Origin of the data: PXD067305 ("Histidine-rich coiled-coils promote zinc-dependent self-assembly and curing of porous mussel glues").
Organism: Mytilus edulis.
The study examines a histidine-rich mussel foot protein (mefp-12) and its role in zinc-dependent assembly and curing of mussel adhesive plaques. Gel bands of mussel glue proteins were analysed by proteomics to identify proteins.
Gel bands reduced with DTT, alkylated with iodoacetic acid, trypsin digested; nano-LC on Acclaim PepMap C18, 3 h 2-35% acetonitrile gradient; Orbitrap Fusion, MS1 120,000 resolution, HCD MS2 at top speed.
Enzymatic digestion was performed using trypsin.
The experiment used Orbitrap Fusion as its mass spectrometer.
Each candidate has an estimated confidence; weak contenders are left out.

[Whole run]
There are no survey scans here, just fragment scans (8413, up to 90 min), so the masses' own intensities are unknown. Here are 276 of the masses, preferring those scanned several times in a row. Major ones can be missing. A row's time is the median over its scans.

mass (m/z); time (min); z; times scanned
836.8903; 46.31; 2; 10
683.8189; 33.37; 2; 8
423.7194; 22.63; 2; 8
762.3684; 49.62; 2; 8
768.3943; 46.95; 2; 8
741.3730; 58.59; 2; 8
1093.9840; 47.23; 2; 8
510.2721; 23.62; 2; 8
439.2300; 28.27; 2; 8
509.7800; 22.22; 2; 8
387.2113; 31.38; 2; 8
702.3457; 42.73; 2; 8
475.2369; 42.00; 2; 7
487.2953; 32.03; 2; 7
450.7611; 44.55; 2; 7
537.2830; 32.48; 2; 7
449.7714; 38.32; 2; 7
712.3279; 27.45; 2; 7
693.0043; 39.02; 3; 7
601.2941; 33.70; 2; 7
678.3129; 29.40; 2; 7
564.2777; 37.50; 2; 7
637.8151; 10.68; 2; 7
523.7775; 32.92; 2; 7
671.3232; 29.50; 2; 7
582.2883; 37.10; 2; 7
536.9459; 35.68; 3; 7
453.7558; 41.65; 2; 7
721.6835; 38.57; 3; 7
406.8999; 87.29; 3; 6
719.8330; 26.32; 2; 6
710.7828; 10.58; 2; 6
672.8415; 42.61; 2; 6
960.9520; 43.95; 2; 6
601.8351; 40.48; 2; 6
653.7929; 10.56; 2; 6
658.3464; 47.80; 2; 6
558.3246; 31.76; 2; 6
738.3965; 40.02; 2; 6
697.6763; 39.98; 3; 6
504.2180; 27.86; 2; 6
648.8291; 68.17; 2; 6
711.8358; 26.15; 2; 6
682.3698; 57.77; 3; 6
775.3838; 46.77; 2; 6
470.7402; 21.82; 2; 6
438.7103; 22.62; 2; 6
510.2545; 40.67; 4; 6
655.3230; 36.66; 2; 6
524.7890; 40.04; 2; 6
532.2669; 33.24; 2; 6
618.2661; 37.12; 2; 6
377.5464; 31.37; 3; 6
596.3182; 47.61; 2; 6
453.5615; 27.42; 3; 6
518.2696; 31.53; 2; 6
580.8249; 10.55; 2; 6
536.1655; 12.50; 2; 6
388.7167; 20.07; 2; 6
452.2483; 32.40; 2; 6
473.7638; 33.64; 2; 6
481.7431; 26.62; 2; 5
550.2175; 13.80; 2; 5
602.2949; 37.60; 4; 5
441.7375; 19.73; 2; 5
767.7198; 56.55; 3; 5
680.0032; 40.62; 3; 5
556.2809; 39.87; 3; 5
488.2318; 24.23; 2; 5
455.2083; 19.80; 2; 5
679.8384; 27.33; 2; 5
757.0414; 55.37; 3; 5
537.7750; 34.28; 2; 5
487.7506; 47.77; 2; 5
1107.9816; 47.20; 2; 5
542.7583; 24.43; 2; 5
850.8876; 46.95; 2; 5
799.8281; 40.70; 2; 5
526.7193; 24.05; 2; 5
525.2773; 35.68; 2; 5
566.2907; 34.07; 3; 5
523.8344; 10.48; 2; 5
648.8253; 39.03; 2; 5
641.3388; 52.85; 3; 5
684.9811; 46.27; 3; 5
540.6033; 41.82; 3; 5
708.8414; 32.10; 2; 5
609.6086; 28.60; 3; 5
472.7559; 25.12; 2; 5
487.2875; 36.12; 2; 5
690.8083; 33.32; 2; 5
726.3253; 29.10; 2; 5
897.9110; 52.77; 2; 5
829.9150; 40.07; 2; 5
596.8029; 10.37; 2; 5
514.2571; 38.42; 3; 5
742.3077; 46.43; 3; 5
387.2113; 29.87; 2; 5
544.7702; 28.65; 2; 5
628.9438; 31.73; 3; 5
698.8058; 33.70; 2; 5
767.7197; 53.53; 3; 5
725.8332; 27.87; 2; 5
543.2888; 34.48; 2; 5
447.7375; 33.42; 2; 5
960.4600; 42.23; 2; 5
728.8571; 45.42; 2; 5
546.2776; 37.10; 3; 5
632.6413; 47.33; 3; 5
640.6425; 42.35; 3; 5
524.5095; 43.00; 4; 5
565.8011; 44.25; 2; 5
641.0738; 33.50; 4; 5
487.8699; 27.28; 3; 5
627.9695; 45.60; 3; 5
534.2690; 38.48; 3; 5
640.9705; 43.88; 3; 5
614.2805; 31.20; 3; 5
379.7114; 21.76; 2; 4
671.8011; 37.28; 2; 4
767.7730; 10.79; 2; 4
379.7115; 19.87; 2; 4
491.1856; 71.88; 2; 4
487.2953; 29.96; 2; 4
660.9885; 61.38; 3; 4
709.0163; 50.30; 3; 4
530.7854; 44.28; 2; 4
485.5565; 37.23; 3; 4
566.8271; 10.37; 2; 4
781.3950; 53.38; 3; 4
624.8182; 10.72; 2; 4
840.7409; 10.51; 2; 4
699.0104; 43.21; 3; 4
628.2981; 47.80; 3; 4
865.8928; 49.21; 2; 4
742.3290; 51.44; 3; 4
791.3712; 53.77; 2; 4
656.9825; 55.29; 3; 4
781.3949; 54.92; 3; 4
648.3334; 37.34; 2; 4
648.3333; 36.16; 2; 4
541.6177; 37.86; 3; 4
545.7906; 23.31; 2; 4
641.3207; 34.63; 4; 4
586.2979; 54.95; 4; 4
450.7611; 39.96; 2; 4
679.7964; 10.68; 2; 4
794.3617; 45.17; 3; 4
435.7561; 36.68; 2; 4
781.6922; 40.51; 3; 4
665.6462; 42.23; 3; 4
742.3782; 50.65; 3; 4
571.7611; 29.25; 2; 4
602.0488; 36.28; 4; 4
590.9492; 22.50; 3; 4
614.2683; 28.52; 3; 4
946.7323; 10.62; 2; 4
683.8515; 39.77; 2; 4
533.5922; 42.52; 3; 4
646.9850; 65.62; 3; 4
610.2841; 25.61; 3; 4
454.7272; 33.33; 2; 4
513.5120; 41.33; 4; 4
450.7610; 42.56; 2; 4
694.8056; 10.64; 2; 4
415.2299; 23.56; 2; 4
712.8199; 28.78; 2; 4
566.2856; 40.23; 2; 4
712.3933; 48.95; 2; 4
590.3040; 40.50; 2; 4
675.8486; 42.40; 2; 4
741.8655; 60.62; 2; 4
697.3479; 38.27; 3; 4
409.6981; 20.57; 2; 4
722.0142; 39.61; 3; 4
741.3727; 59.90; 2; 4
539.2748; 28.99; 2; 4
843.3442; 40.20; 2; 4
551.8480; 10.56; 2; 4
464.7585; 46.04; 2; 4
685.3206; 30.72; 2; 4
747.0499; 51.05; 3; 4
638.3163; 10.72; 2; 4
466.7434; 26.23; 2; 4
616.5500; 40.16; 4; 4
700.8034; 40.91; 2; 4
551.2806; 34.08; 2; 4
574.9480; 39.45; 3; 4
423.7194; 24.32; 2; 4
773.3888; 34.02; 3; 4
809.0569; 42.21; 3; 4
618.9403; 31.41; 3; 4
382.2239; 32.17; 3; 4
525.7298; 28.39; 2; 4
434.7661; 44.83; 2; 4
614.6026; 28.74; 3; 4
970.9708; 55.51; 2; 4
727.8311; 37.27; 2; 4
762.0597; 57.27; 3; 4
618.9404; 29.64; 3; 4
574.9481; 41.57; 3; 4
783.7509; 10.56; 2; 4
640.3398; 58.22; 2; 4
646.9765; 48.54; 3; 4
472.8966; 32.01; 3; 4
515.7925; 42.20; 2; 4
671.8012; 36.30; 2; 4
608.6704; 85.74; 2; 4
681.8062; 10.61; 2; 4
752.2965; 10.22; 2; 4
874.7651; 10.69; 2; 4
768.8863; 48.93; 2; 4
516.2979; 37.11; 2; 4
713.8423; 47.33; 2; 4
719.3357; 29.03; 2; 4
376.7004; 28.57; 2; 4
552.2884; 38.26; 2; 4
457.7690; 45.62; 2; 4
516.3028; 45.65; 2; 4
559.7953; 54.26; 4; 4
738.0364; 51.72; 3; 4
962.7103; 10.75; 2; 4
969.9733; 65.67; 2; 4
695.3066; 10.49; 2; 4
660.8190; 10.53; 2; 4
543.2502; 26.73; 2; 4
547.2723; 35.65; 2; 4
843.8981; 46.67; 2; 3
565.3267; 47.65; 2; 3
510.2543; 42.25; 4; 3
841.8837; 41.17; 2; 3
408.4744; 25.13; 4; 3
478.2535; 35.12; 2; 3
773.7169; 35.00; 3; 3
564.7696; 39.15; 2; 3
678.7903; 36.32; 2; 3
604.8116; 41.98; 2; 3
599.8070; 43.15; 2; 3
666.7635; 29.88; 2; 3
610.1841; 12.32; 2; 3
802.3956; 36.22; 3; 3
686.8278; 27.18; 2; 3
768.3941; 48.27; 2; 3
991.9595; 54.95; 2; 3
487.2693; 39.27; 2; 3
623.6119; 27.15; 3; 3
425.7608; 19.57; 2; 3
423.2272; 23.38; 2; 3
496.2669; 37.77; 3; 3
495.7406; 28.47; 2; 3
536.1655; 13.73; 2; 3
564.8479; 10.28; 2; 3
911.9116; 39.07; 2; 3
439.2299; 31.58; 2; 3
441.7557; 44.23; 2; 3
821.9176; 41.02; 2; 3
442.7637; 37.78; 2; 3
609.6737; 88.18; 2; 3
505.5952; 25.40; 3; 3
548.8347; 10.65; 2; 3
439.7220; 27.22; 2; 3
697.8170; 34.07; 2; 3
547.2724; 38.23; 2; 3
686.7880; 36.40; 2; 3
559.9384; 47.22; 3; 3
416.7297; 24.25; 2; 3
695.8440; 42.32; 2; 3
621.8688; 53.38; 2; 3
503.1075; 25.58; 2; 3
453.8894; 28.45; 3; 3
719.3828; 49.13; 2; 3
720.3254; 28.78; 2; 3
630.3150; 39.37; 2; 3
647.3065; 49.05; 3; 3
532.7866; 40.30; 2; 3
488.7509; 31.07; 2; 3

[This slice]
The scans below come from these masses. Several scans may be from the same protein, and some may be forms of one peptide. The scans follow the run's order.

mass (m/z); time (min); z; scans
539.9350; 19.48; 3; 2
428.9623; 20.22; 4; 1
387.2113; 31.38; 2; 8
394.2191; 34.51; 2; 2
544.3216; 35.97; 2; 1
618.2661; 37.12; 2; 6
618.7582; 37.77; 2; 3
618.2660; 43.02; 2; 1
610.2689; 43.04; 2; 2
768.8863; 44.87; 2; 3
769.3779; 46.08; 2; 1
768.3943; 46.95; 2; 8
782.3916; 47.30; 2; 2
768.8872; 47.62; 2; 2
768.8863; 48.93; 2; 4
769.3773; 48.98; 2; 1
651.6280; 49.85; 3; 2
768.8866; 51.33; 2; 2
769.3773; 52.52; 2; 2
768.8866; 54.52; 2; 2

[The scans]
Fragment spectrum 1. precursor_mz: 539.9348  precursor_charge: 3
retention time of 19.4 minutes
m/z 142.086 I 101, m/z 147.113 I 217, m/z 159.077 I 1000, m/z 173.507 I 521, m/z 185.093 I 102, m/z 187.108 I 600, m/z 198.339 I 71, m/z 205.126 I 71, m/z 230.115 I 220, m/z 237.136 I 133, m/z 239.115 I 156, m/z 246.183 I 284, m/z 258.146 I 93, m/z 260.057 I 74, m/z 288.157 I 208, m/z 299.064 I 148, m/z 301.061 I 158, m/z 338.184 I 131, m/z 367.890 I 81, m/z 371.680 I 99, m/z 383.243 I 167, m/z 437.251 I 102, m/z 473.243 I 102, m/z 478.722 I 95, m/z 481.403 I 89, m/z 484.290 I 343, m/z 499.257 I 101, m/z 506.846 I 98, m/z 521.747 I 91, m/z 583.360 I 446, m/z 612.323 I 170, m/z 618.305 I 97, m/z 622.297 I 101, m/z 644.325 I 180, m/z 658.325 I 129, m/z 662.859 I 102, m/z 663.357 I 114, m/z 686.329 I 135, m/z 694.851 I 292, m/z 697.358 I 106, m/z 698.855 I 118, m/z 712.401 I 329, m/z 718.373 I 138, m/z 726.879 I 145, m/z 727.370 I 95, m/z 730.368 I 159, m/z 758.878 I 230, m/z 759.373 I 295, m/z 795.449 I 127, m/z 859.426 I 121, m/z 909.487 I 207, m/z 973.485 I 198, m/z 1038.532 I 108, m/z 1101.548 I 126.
Explained peaks: 147.113 y1, 159.077 b2, 230.115 b3, 237.136 internal HV, 239.115 internal TH, 246.183 y2, 288.157 internal TK[Carboxymethyl], 338.184 internal VTH, 371.680 b7-NH3++, 383.243 y3, 437.251 internal VTHV, 484.290 y4, 499.257 b5-H2O, 583.360 y5, 612.323 y10-CH4SO++, 644.325 y10++, 686.329 y11-NH3++, 694.851 y11++, 712.401 y6, 726.879 y13-CH4SO++, 730.368 y12++, 758.878 y13++, 759.373 b7, 909.487 y8-CH4SO, 973.485 y8, 1101.548 y9
Suggested sequence: TGATK[Carboxymethyl]QNM[Oxidation]EVTHVK [75%]
Protein: Uncharacterized protein (MEDL_48358, A0A8S3TQ41), if the peptide is right

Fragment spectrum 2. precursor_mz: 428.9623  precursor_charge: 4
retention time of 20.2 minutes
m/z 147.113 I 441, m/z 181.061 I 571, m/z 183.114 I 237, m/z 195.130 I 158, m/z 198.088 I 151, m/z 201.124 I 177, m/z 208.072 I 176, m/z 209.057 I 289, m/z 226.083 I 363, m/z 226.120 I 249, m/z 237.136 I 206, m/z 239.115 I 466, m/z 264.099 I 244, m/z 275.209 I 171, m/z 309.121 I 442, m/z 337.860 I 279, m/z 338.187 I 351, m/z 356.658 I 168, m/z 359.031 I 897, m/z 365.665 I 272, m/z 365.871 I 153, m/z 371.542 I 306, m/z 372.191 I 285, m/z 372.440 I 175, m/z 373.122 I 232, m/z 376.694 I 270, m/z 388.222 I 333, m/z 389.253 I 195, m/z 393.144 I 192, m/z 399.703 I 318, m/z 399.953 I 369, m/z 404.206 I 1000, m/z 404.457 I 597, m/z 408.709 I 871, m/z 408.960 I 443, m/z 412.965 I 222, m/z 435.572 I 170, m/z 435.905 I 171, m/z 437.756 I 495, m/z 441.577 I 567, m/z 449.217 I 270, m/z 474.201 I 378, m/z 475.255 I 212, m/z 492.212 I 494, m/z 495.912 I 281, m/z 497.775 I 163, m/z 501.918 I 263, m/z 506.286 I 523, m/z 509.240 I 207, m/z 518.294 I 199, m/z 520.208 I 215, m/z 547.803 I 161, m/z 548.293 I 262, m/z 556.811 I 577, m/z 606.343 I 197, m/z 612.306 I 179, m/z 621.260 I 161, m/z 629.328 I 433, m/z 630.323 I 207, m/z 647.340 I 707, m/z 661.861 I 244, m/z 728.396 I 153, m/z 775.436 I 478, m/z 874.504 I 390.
Explained peaks: 147.113 y1, 195.130 y3++, 198.088 a2, 208.072 b2-H2O, 209.057 b2-NH3, 226.083 b2, 275.209 y2, 309.121 b3-CH4SO, 337.860 y8+++, 338.187 internal VTH, 371.542 y9+++, 372.191 internal ENK, 373.122 b3, 388.222 y6++, 389.253 y3, 412.965 parent-CH4SO++++, 437.756 y7++, 497.775 y8-NH3++, 506.286 y8++, 518.294 y4, 547.803 y9-H2O++, 548.293 y9-NH3++, 556.811 y9++, 606.343 y10++, 629.328 y5-H2O, 647.340 y5, 661.861 y11-H2O++, 775.436 y6, 874.504 y7
Suggested sequence: [Gln->pyro-Glu]-QNM[Oxidation]EVTHVKEENKK [99%]
Protein: Uncharacterized protein (MEDL_48358, A0A8S3TQ41)

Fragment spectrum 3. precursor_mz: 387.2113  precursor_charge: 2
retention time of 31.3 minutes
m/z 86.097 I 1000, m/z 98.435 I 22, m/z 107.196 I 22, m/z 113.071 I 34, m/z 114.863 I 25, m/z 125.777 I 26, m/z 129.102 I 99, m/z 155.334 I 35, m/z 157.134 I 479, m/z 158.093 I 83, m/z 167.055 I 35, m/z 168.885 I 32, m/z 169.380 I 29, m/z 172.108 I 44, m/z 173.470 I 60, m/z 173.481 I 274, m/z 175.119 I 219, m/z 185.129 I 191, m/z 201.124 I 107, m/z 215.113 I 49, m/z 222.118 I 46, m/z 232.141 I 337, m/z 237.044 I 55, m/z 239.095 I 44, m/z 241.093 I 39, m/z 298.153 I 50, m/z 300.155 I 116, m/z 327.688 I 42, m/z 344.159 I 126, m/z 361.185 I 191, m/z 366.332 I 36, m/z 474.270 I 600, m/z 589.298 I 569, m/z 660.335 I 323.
Explained peaks: 86.097 Imm-L/I, 157.134 a2, 158.093 y1-NH3, 175.119 y1, 185.129 b2, 215.113 y2-NH3, 232.141 y2, 300.155 b3, 344.159 y3-NH3, 361.185 y3, 474.270 y4, 589.298 y5, 660.335 y6
Suggested sequence: LADLEGR [99%]
Protein: Uncharacterized protein (MEDL_48358, A0A8S3TQ41)

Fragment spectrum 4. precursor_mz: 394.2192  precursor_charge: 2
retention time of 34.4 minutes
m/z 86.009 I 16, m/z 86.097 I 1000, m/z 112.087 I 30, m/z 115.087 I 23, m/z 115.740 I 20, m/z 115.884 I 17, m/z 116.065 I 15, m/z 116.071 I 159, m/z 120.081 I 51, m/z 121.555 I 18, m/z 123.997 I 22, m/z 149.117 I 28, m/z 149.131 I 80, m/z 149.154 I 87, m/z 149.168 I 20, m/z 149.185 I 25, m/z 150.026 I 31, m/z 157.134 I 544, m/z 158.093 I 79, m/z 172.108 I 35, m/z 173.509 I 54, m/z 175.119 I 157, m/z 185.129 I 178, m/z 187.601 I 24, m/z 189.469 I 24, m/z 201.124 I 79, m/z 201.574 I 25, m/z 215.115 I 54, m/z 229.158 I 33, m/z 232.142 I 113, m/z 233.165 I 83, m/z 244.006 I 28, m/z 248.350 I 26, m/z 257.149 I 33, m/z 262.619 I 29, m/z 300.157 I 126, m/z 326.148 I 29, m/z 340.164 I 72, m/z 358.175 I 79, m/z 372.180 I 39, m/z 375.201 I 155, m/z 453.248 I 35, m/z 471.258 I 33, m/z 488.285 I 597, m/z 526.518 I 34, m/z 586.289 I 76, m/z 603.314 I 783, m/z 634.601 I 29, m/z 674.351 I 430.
Against scan 3, this peptide measures about 14.02 Da heavier. Shared peaks include scan 3's b2, b3, y1 and y2. Moved by the same mass: that scan's y3 to 375.201, y4 to 488.285, y5 to 603.314, y6 to 674.351.
Explained peaks: 86.097 Imm-L/I, 112.087 Imm-R-NH3, 157.134 a2, 158.093 y1-NH3, 175.119 y1, 185.129 b2, 215.115 y2-NH3, 229.158 internal LE[Methyl]-CO, 232.142 y2, 257.149 internal LE[Methyl], 300.157 b3, 358.175 y3-NH3, 372.180 internal DLE[Methyl], 375.201 y3, 471.258 y4-NH3, 488.285 y4, 586.289 y5-NH3, 603.314 y5, 674.351 y6
Suggested sequence: LADLE[Methyl]GR [90%]
Protein: Uncharacterized protein (MEDL_48358, A0A8S3TQ41)

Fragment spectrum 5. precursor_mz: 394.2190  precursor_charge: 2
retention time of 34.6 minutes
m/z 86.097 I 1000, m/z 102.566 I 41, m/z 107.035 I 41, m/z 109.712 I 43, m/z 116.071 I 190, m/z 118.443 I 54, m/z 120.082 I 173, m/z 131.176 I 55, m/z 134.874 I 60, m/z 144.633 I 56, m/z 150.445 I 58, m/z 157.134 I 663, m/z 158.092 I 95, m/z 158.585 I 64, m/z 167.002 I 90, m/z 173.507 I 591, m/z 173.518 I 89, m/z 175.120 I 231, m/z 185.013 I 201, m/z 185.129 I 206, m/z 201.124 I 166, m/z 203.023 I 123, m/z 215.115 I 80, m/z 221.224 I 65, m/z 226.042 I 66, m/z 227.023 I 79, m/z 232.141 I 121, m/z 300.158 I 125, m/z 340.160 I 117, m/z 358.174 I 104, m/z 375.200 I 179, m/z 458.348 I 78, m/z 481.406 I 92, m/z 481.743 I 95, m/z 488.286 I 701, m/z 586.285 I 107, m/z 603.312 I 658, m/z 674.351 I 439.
Same precursor as scan 4 and at about the same time. The peaks in common include that scan's b2, b3, y1, y2, y3, y4, y5 and y6.
Explained peaks: 86.097 Imm-L/I, 157.134 a2, 158.092 y1-NH3, 175.120 y1, 185.129 b2, 215.115 y2-NH3, 232.141 y2, 300.158 b3, 358.174 y3-NH3, 375.200 y3, 488.286 y4, 586.285 y5-NH3, 603.312 y5, 674.351 y6
Suggested sequence: LADLE[Methyl]GR [90%]
Protein: Uncharacterized protein (MEDL_48358, A0A8S3TQ41)

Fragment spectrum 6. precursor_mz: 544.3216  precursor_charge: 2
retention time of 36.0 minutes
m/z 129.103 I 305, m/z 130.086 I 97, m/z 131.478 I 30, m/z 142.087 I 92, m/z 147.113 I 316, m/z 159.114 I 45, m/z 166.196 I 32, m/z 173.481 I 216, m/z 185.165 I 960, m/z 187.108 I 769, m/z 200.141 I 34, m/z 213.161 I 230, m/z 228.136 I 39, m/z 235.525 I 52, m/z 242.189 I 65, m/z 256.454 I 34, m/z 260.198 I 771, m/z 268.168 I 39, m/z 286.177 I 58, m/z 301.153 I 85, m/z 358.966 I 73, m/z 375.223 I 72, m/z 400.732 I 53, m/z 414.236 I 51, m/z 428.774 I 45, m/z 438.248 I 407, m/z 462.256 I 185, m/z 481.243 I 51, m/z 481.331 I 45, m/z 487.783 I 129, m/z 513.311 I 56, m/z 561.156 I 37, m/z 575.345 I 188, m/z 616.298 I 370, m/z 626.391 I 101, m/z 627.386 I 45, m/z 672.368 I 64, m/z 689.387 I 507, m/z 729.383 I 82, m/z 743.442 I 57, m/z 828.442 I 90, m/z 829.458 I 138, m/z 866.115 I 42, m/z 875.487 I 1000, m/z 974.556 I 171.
Explained peaks: 129.103 y1-H2O, 130.086 y1-NH3, 147.113 y1, 185.165 a2, 200.141 internal NI-CO, 213.161 b2, 228.136 internal NI, 242.189 y2-H2O, 260.198 y2, 286.177 internal VK[Carboxymethyl], 301.153 internal K[Carboxymethyl]N, 375.223 y3, 414.236 internal K[Carboxymethyl]NI, 438.248 y7++, 462.256 y4, 487.783 y8++, 513.311 b4, 575.345 y5, 626.391 b5, 689.387 y6, 828.442 b7, 875.487 y7, 974.556 y8
Suggested sequence: LVK[Carboxymethyl]NISDLK [75%]
Protein: Uncharacterized protein (MEDL_48358, A0A8S3TQ41), if the peptide is right

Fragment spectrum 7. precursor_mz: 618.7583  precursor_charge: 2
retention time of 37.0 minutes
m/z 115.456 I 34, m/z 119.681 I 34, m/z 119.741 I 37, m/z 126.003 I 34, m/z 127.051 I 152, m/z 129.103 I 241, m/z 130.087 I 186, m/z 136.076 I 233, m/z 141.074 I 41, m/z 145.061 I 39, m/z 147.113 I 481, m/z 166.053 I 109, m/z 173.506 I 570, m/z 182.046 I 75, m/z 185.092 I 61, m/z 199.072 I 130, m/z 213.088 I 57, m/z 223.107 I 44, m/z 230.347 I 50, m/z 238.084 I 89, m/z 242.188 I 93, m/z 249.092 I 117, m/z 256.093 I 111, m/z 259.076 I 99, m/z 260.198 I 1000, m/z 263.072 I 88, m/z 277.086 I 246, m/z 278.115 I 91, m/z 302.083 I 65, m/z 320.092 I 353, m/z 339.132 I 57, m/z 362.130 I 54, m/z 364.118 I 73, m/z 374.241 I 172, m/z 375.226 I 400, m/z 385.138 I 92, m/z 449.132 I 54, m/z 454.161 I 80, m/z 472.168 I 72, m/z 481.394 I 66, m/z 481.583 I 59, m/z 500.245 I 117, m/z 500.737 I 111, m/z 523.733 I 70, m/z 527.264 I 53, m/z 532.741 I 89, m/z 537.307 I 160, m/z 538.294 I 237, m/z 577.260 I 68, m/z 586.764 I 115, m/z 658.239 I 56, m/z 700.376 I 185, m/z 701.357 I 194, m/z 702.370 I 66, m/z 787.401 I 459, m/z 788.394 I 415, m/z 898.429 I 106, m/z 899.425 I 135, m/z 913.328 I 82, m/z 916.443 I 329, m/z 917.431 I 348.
Explained peaks: 129.103 y1-H2O, 130.087 y1-NH3, 136.076 Imm-Y, 145.061 a2, 147.113 y1, 242.188 y2-H2O, 249.092 internal M[Oxidation]E-CO, 256.093 b3-CH4SO, 259.076 internal M[Oxidation]E-H2O, 260.198 y2, 263.072 internal DM[Oxidation], 277.086 internal M[Oxidation]E, 302.083 b3-H2O, 320.092 b3, 364.118 internal M[Oxidation]ES, 375.226 y3, 385.138 b4-CH4SO, 449.132 b4, 472.168 b5-CH4SO, 500.737 y8-CH4SO++, 523.733 y8-H2O++, 532.741 y8++, 538.294 y4, 586.764 parent-CH4SO++, 701.357 y5, 788.394 y6, 899.425 y7-H2O, 913.328 b8-CH4SO, 917.431 y7
Suggested sequence: GDM[Oxidation]ESYYN[Deamidated]LK [98%]
Protein: Uncharacterized protein (MEDL_48358, A0A8S3TQ41)

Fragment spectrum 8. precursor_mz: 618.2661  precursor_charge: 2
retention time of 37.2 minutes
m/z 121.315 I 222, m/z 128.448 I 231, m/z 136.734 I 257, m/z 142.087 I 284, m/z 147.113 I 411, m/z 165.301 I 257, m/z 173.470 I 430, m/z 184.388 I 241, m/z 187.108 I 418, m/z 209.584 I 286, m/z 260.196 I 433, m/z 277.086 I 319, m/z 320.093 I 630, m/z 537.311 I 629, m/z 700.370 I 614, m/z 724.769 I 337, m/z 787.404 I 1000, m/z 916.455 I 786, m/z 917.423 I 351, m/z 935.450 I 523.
Relative to scan 7, this peptide measures about 0.98 Da lighter. Recurring here: that scan's b3, y1 and y2. Moved by the same mass: scan 7's y4 to 537.311, y5 to 700.370, y6 to 787.404, y7 to 916.455.
Explained peaks: 147.113 y1, 260.196 y2, 277.086 internal M[Oxidation]E, 320.093 b3, 537.311 y4, 700.370 y5, 787.404 y6, 916.455 y7
Suggested sequence: GDM[Oxidation]ESYYNLK [99%]
Protein: Uncharacterized protein (MEDL_48358, A0A8S3TQ41)

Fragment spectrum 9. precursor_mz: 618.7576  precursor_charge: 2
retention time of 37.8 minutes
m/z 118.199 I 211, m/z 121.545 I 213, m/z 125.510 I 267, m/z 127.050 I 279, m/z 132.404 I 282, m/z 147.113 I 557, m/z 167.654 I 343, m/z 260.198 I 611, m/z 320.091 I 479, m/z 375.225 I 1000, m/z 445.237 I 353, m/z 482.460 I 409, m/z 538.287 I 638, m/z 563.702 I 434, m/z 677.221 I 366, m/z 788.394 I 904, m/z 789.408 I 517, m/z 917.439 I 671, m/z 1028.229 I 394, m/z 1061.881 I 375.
The same precursor as scan 7. The peaks in common include that scan's b3, y1, y2, y3, y4, y6 and y7.
Explained peaks: 147.113 y1, 260.198 y2, 320.091 b3, 375.225 y3, 538.287 y4, 788.394 y6, 917.439 y7
Suggested sequence: GDM[Oxidation]ESYYN[Deamidated]LK [99%]
Protein: Uncharacterized protein (MEDL_48358, A0A8S3TQ41)

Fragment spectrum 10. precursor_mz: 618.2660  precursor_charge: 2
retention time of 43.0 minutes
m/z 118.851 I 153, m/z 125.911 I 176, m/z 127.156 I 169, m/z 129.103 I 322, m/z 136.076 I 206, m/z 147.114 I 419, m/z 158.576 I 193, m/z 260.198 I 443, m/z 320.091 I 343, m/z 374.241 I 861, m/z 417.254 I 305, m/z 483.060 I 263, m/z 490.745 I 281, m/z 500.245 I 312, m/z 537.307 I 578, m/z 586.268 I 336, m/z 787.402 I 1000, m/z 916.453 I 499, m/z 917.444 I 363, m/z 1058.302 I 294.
The same precursor as scan 8, but 6 min later. The peaks in common include that scan's b3, y1, y2, y4, y6 and y7.
Explained peaks: 129.103 y1-H2O, 136.076 Imm-Y, 147.114 y1, 260.198 y2, 320.091 b3, 374.241 y3, 537.307 y4, 586.268 parent-CH4SO++, 787.402 y6, 916.453 y7
Suggested sequence: GDM[Oxidation]ESYYNLK [99%]
Protein: Uncharacterized protein (MEDL_48358, A0A8S3TQ41)

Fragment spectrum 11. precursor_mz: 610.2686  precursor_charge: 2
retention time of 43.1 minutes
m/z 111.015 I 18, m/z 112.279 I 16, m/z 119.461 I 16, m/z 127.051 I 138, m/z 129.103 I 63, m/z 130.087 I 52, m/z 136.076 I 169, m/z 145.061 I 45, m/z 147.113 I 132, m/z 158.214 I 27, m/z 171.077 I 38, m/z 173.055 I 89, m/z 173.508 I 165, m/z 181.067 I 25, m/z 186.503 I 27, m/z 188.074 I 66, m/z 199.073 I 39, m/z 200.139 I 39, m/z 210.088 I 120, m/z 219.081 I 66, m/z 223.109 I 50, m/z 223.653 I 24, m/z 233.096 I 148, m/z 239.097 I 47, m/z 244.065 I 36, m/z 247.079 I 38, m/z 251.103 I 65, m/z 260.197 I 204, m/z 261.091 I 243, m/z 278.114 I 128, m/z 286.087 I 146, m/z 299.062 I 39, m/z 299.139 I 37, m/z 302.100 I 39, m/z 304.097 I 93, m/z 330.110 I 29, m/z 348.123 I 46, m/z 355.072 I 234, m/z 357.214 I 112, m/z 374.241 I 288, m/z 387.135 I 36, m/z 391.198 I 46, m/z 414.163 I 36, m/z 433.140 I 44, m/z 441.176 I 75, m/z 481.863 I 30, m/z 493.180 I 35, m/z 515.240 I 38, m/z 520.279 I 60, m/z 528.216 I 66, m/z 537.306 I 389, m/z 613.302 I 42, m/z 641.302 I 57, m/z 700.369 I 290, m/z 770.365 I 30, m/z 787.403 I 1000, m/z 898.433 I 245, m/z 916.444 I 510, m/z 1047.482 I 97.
Compared with scan 10, this peptide measures about 15.99 Da lighter. Recurring here: that scan's y1, y2, y3, y4, y6 and y7. Shifted by that mass: that scan's b3 to 304.097.
Explained peaks: 129.103 y1-H2O, 130.087 y1-NH3, 136.076 Imm-Y, 145.061 a2, 147.113 y1, 173.055 b2, 223.109 internal SY-CO, 233.096 internal ME-CO, 251.103 internal SY, 260.197 y2, 261.091 internal ME, 278.114 internal YN, 286.087 b3-H2O, 304.097 b3, 330.110 internal MES-H2O, 348.123 internal MES, 357.214 y3-NH3, 374.241 y3, 391.198 internal YNL, 433.140 b4, 441.176 internal YYN, 515.240 y8-H2O++, 520.279 y4-NH3, 537.306 y4, 700.369 y5, 787.403 y6, 898.433 y7-H2O, 916.444 y7, 1047.482 y8
Suggested sequence: GDMESYYNLK [99%]
Protein: Uncharacterized protein (MEDL_48358, A0A8S3TQ41)

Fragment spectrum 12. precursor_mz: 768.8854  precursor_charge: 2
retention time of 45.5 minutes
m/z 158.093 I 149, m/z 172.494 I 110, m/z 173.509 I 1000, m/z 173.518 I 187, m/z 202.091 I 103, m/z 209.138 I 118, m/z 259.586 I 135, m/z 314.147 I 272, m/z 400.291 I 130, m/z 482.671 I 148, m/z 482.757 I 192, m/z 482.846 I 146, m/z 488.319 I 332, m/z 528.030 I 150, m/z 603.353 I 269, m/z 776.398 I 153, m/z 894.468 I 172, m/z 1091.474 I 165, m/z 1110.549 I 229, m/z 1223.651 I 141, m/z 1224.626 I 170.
Explained peaks: 158.093 a2, 314.147 b3, 488.319 y4, 603.353 y5, 894.468 y7, 1110.549 y9, 1223.651 y10
Suggested sequence: NAQLESQYN[Deamidated]SLLR [80%]
Protein: Uncharacterized protein (MEDL_48358, A0A8S3TQ41), if the peptide is right

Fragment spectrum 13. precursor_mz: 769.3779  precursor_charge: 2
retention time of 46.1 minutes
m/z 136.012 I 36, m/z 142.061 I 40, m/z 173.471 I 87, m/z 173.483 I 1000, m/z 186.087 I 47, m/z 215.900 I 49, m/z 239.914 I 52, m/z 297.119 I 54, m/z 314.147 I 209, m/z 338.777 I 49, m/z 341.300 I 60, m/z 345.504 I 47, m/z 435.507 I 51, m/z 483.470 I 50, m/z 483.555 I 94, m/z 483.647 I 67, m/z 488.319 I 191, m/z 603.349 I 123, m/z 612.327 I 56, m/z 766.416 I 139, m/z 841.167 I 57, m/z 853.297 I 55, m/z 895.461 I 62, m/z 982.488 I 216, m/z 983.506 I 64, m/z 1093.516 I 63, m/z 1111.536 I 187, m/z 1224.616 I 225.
Explained peaks: 186.087 b2, 297.119 b3-NH3, 314.147 b3, 488.319 y4, 603.349 y5, 766.416 y6, 895.461 y7, 982.488 y8, 1093.516 y9-H2O, 1111.536 y9, 1224.616 y10
Suggested sequence: NAQLESQ[Deamidated]YN[Deamidated]SLLR [99%]
Protein: Uncharacterized protein (MEDL_48358, A0A8S3TQ41)

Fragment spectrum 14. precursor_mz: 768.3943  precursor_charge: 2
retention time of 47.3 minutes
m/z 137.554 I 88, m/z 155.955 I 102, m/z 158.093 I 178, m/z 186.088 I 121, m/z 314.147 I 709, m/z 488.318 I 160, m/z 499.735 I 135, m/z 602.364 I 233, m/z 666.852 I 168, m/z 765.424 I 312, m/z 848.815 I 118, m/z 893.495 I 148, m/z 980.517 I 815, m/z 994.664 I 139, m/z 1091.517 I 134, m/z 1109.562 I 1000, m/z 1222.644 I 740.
Against scan 13, this peptide measures about 1.97 Da lighter. The peaks in common include that scan's b2, b3 and y4. Shifted by that mass: scan 13's y8 to 980.517, y9 to 1109.562, y10 to 1222.644.
Explained peaks: 158.093 a2, 186.088 b2, 314.147 b3, 488.318 y4, 602.364 y5, 666.852 y11-H2O++, 765.424 y6, 980.517 y8, 1109.562 y9, 1222.644 y10
Suggested sequence: NAQLESQYNSLLR [99%]
Protein: Uncharacterized protein (MEDL_48358, A0A8S3TQ41)

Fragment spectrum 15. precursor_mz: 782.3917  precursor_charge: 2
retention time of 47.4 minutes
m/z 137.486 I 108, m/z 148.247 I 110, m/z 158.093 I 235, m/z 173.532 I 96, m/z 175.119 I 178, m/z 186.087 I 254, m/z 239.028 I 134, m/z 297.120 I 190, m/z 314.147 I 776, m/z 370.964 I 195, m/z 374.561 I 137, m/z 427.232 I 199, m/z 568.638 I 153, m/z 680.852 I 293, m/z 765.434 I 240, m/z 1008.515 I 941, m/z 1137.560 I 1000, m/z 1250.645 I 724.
Relative to scan 14, this peptide measures about 27.99 Da heavier. Shared peaks include that scan's b2, b3 and y6. Moved by the same mass: that scan's y8 to 1008.515, y9 to 1137.560, y10 to 1250.645.
Explained peaks: 158.093 a2, 175.119 y1, 186.087 b2, 297.120 b3-NH3, 314.147 b3, 427.232 b4, 680.852 y11-H2O++, 765.434 y6, 1008.515 y8, 1137.560 y9, 1250.645 y10
Suggested sequence: NAQLES[Formyl]QYNSLLR [85%]
Protein: Uncharacterized protein (MEDL_48358, A0A8S3TQ41)

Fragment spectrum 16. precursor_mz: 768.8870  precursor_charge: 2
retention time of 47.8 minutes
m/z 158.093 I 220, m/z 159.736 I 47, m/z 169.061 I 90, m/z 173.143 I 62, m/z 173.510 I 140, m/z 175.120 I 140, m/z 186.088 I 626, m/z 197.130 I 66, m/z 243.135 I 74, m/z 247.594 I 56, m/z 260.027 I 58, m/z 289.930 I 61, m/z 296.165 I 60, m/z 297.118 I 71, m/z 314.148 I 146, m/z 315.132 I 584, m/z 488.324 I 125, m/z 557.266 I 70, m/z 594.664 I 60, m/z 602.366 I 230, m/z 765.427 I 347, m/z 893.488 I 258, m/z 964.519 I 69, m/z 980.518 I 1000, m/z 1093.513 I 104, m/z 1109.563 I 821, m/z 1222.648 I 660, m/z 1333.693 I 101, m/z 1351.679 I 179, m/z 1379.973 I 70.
Against scan 13, the neutral mass is about 0.98 Da lighter. Recurring here: scan 13's b2 and y4. Moved by the same mass: that scan's y5 to 602.366, y6 to 765.427.
Explained peaks: 158.093 a2, 169.061 b2-NH3, 175.120 y1, 186.088 b2, 243.135 internal Q[Deamidated]L, 297.118 b3-H2O, 315.132 b3, 488.324 y4, 557.266 b5, 602.366 y5, 765.427 y6, 893.488 y7, 980.518 y8, 1109.563 y9, 1222.648 y10, 1333.693 y11-H2O, 1351.679 y11
Suggested sequence: NAQ[Deamidated]LESQYNSLLR [99%]
Protein: Uncharacterized protein (MEDL_48358, A0A8S3TQ41)

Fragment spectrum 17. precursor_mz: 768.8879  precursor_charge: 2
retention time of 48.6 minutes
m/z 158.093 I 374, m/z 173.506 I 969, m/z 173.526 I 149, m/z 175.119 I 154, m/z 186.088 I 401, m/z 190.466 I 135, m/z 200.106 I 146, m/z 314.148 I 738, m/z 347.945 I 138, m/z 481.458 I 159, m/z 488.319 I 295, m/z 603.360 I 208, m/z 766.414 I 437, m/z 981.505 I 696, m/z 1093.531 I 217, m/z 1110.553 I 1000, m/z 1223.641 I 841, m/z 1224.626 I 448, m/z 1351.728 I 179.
The same precursor as scan 16. A modification may sit on another residue here, which would move the fragments between the two sites. Shared peaks include scan 16's b2, y1 and y4.
Explained peaks: 158.093 a2, 175.119 y1, 186.088 b2, 314.148 b3, 488.319 y4, 766.414 y6, 981.505 y8, 1093.531 y9-NH3, 1110.553 y9, 1223.641 y10
Suggested sequence: NAQLESQYN[Deamidated]SLLR [98%]
Protein: Uncharacterized protein (MEDL_48358, A0A8S3TQ41)

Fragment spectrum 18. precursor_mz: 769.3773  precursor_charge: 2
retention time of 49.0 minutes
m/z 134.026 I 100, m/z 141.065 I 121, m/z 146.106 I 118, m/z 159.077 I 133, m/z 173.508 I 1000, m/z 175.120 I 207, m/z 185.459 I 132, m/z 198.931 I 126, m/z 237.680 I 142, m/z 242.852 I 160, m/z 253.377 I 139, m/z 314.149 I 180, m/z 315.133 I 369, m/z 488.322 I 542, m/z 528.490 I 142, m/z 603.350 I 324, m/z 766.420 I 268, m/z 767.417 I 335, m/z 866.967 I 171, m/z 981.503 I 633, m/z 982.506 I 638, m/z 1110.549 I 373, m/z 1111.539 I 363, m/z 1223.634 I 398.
The same precursor as scan 13, but 3 min later. A modification may sit on another residue here, which would move the fragments between the two sites. Recurring here: scan 13's y4, y5 and y6.
Explained peaks: 159.077 a2, 175.120 y1, 315.133 b3, 488.322 y4, 603.350 y5, 766.420 y6, 981.503 y8, 982.506 y8 M+1, 1110.549 y9, 1223.634 y10
Suggested sequence: N[Deamidated]AQLESQYN[Deamidated]SLLR [80%]; or NAQ[Deamidated]LESQYN[Deamidated]SLLR [15%]
These differ only in where the modification sits.
Protein: Uncharacterized protein (MEDL_48358, A0A8S3TQ41)

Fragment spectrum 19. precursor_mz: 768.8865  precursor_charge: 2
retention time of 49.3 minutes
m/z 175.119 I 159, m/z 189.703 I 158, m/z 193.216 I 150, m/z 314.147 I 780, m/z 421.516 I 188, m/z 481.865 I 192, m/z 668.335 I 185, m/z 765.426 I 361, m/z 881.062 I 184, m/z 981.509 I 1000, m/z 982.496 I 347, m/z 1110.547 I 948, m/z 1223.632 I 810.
The same precursor as scan 17. A modification may sit on another residue here, which would move the fragments between the two sites. Recurring here: that scan's b3, y1, y8, y9 and y10.
Explained peaks: 175.119 y1, 314.147 b3, 765.426 y6, 981.509 y8, 1110.547 y9, 1223.632 y10
Suggested sequence: NAQLESQ[Deamidated]YNSLLR [85%]
Protein: Uncharacterized protein (MEDL_48358, A0A8S3TQ41)

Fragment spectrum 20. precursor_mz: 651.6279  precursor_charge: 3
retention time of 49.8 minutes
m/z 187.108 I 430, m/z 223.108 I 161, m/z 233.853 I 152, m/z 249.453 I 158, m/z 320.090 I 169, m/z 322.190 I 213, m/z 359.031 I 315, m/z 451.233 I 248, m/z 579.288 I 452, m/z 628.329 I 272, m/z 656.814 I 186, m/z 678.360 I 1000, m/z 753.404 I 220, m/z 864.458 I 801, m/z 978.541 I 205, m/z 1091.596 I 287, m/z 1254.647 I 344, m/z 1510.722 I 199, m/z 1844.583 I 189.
Compared with scan 8, the neutral mass is about 717.34 Da heavier. Shared peaks include scan 8's b3. Shifted by that mass: that scan's y1 to 864.458 (y6 here), y4 to 1254.647 (y9 here).
Explained peaks: 320.090 b3, 322.190 y2, 451.233 y3, 579.288 y4, 678.360 y5, 864.458 y6, 1091.596 y8, 1254.647 y9
Suggested sequence: GDM[Oxidation]ESYYNLK[Carboxymethyl]VQEFR [75%]
Protein: Uncharacterized protein (MEDL_48358, A0A8S3TQ41), if the peptide is right

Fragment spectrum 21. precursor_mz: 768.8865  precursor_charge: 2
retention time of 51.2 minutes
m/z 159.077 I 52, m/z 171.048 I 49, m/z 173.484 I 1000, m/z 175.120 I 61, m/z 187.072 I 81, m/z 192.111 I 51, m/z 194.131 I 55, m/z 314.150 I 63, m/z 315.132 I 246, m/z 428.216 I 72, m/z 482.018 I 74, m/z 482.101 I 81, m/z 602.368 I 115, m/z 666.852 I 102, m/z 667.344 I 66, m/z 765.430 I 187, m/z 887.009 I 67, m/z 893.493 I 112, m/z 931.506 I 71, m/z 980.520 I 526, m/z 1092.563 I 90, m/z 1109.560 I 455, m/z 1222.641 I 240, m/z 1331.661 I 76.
The same precursor as scan 16, but 3 min later. A modification may sit on another residue here, which would move the fragments between the two sites. Shared peaks include that scan's b3, y1, y5, y6, y7, y8, y9 and y10.
Explained peaks: 159.077 a2, 175.120 y1, 187.072 b2, 315.132 b3, 428.216 b4, 602.368 y5, 666.852 y11-H2O++, 667.344 y11-NH3++, 765.430 y6, 893.493 y7, 980.520 y8, 1109.560 y9, 1222.641 y10
Suggested sequence: N[Deamidated]AQLESQYNSLLR [95%]
Protein: Uncharacterized protein (MEDL_48358, A0A8S3TQ41)

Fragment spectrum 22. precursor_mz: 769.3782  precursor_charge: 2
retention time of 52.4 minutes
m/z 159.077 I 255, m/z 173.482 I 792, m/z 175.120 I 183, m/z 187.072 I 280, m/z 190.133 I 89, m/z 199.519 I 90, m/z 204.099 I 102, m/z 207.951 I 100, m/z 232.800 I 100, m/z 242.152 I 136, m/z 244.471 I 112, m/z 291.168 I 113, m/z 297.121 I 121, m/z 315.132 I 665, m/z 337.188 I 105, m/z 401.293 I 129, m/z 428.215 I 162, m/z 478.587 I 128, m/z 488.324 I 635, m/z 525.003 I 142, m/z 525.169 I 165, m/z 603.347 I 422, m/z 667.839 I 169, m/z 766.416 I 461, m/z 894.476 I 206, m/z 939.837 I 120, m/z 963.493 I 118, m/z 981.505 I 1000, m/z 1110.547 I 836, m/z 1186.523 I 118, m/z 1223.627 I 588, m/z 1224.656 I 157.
The same precursor as scan 13, but 6 min later. A modification may sit on another residue here, which would move the fragments between the two sites. Shared peaks include scan 13's y4, y5 and y6.
Explained peaks: 159.077 a2, 175.120 y1, 187.072 b2, 242.152 internal QL, 297.121 b3-H2O, 315.132 b3, 401.293 y3, 428.215 b4, 488.324 y4, 603.347 y5, 667.839 y11-NH3++, 766.416 y6, 894.476 y7, 963.493 y8-H2O, 981.505 y8, 1110.547 y9, 1223.627 y10
Suggested sequence: N[Deamidated]AQLESQYN[Deamidated]SLLR [98%]
Protein: Uncharacterized protein (MEDL_48358, A0A8S3TQ41)

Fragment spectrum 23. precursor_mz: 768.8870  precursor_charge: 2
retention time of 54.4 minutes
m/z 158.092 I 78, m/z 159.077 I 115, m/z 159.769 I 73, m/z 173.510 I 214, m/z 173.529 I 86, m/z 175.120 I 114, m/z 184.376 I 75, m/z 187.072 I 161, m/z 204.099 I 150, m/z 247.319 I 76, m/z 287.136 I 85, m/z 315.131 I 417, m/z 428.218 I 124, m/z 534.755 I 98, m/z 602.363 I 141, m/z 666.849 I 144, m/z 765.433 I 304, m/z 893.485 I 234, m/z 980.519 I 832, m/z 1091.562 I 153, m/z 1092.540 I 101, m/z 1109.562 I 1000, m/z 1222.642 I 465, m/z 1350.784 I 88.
The same precursor as scan 16, but 7 min later. A modification may sit on another residue here, which would move the fragments between the two sites. The peaks in common include that scan's b3, y1, y5, y6, y7, y8, y9 and y10.
Explained peaks: 158.092 y1-NH3, 159.077 a2, 175.120 y1, 187.072 b2, 287.136 a3, 315.131 b3, 428.218 b4, 602.363 y5, 666.849 y11-H2O++, 765.433 y6, 893.485 y7, 980.519 y8, 1091.562 y9-H2O, 1092.540 y9-NH3, 1109.562 y9, 1222.642 y10
Suggested sequence: N[Deamidated]AQLESQYNSLLR [98%]
Protein: Uncharacterized protein (MEDL_48358, A0A8S3TQ41)

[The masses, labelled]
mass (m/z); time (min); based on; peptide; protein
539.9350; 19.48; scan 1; TGATK[Carboxymethyl]QNM[Oxidation]EVTHVK (uncertain); Uncharacterized protein (A0A8S3TQ41), if the peptide is right
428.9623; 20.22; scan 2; [Gln->pyro-Glu]-QNM[Oxidation]EVTHVKEENKK; Uncharacterized protein (A0A8S3TQ41)
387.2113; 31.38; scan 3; LADLEGR; Uncharacterized protein (A0A8S3TQ41)
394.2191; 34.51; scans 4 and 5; LADLE[Methyl]GR; Uncharacterized protein (A0A8S3TQ41)
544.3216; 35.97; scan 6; LVK[Carboxymethyl]NISDLK (uncertain); Uncharacterized protein (A0A8S3TQ41), if the peptide is right
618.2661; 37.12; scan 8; GDM[Oxidation]ESYYNLK; Uncharacterized protein (A0A8S3TQ41)
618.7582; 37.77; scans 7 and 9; GDM[Oxidation]ESYYN[Deamidated]LK; Uncharacterized protein (A0A8S3TQ41)
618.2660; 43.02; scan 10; GDM[Oxidation]ESYYNLK; Uncharacterized protein (A0A8S3TQ41)
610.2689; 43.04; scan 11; GDMESYYNLK; Uncharacterized protein (A0A8S3TQ41)
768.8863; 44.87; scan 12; NAQLESQYN[Deamidated]SLLR (uncertain); Uncharacterized protein (A0A8S3TQ41), if the peptide is right
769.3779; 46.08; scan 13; NAQLESQ[Deamidated]YN[Deamidated]SLLR; Uncharacterized protein (A0A8S3TQ41)
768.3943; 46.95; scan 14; NAQLESQYNSLLR; Uncharacterized protein (A0A8S3TQ41)
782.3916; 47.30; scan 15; NAQLES[Formyl]QYNSLLR; Uncharacterized protein (A0A8S3TQ41)
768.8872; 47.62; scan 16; NAQ[Deamidated]LESQYNSLLR; Uncharacterized protein (A0A8S3TQ41)
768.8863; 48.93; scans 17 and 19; NAQLESQYN[Deamidated]SLLR; Uncharacterized protein (A0A8S3TQ41)
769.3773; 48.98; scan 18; N[Deamidated]AQLESQYN[Deamidated]SLLR (site uncertain); Uncharacterized protein (A0A8S3TQ41)
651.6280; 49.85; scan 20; GDM[Oxidation]ESYYNLK[Carboxymethyl]VQEFR (uncertain); Uncharacterized protein (A0A8S3TQ41), if the peptide is right
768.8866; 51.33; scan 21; N[Deamidated]AQLESQYNSLLR; Uncharacterized protein (A0A8S3TQ41)
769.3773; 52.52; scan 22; N[Deamidated]AQLESQYN[Deamidated]SLLR; Uncharacterized protein (A0A8S3TQ41)
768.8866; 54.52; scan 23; N[Deamidated]AQLESQYNSLLR; Uncharacterized protein (A0A8S3TQ41)

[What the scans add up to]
- Scans 2, 3, 4, 5, 7, 8, 9, 10, 11, 13, 14, 15, 16, 17, 18, 19, 21, 22 and 23: 4 peptides of Uncharacterized protein (MEDL_48358, A0A8S3TQ41). These scans cover residues 334-343, 354-367 and 379-398 of its 1320 residues. Scans 1, 6, 12 and 20 may belong here too.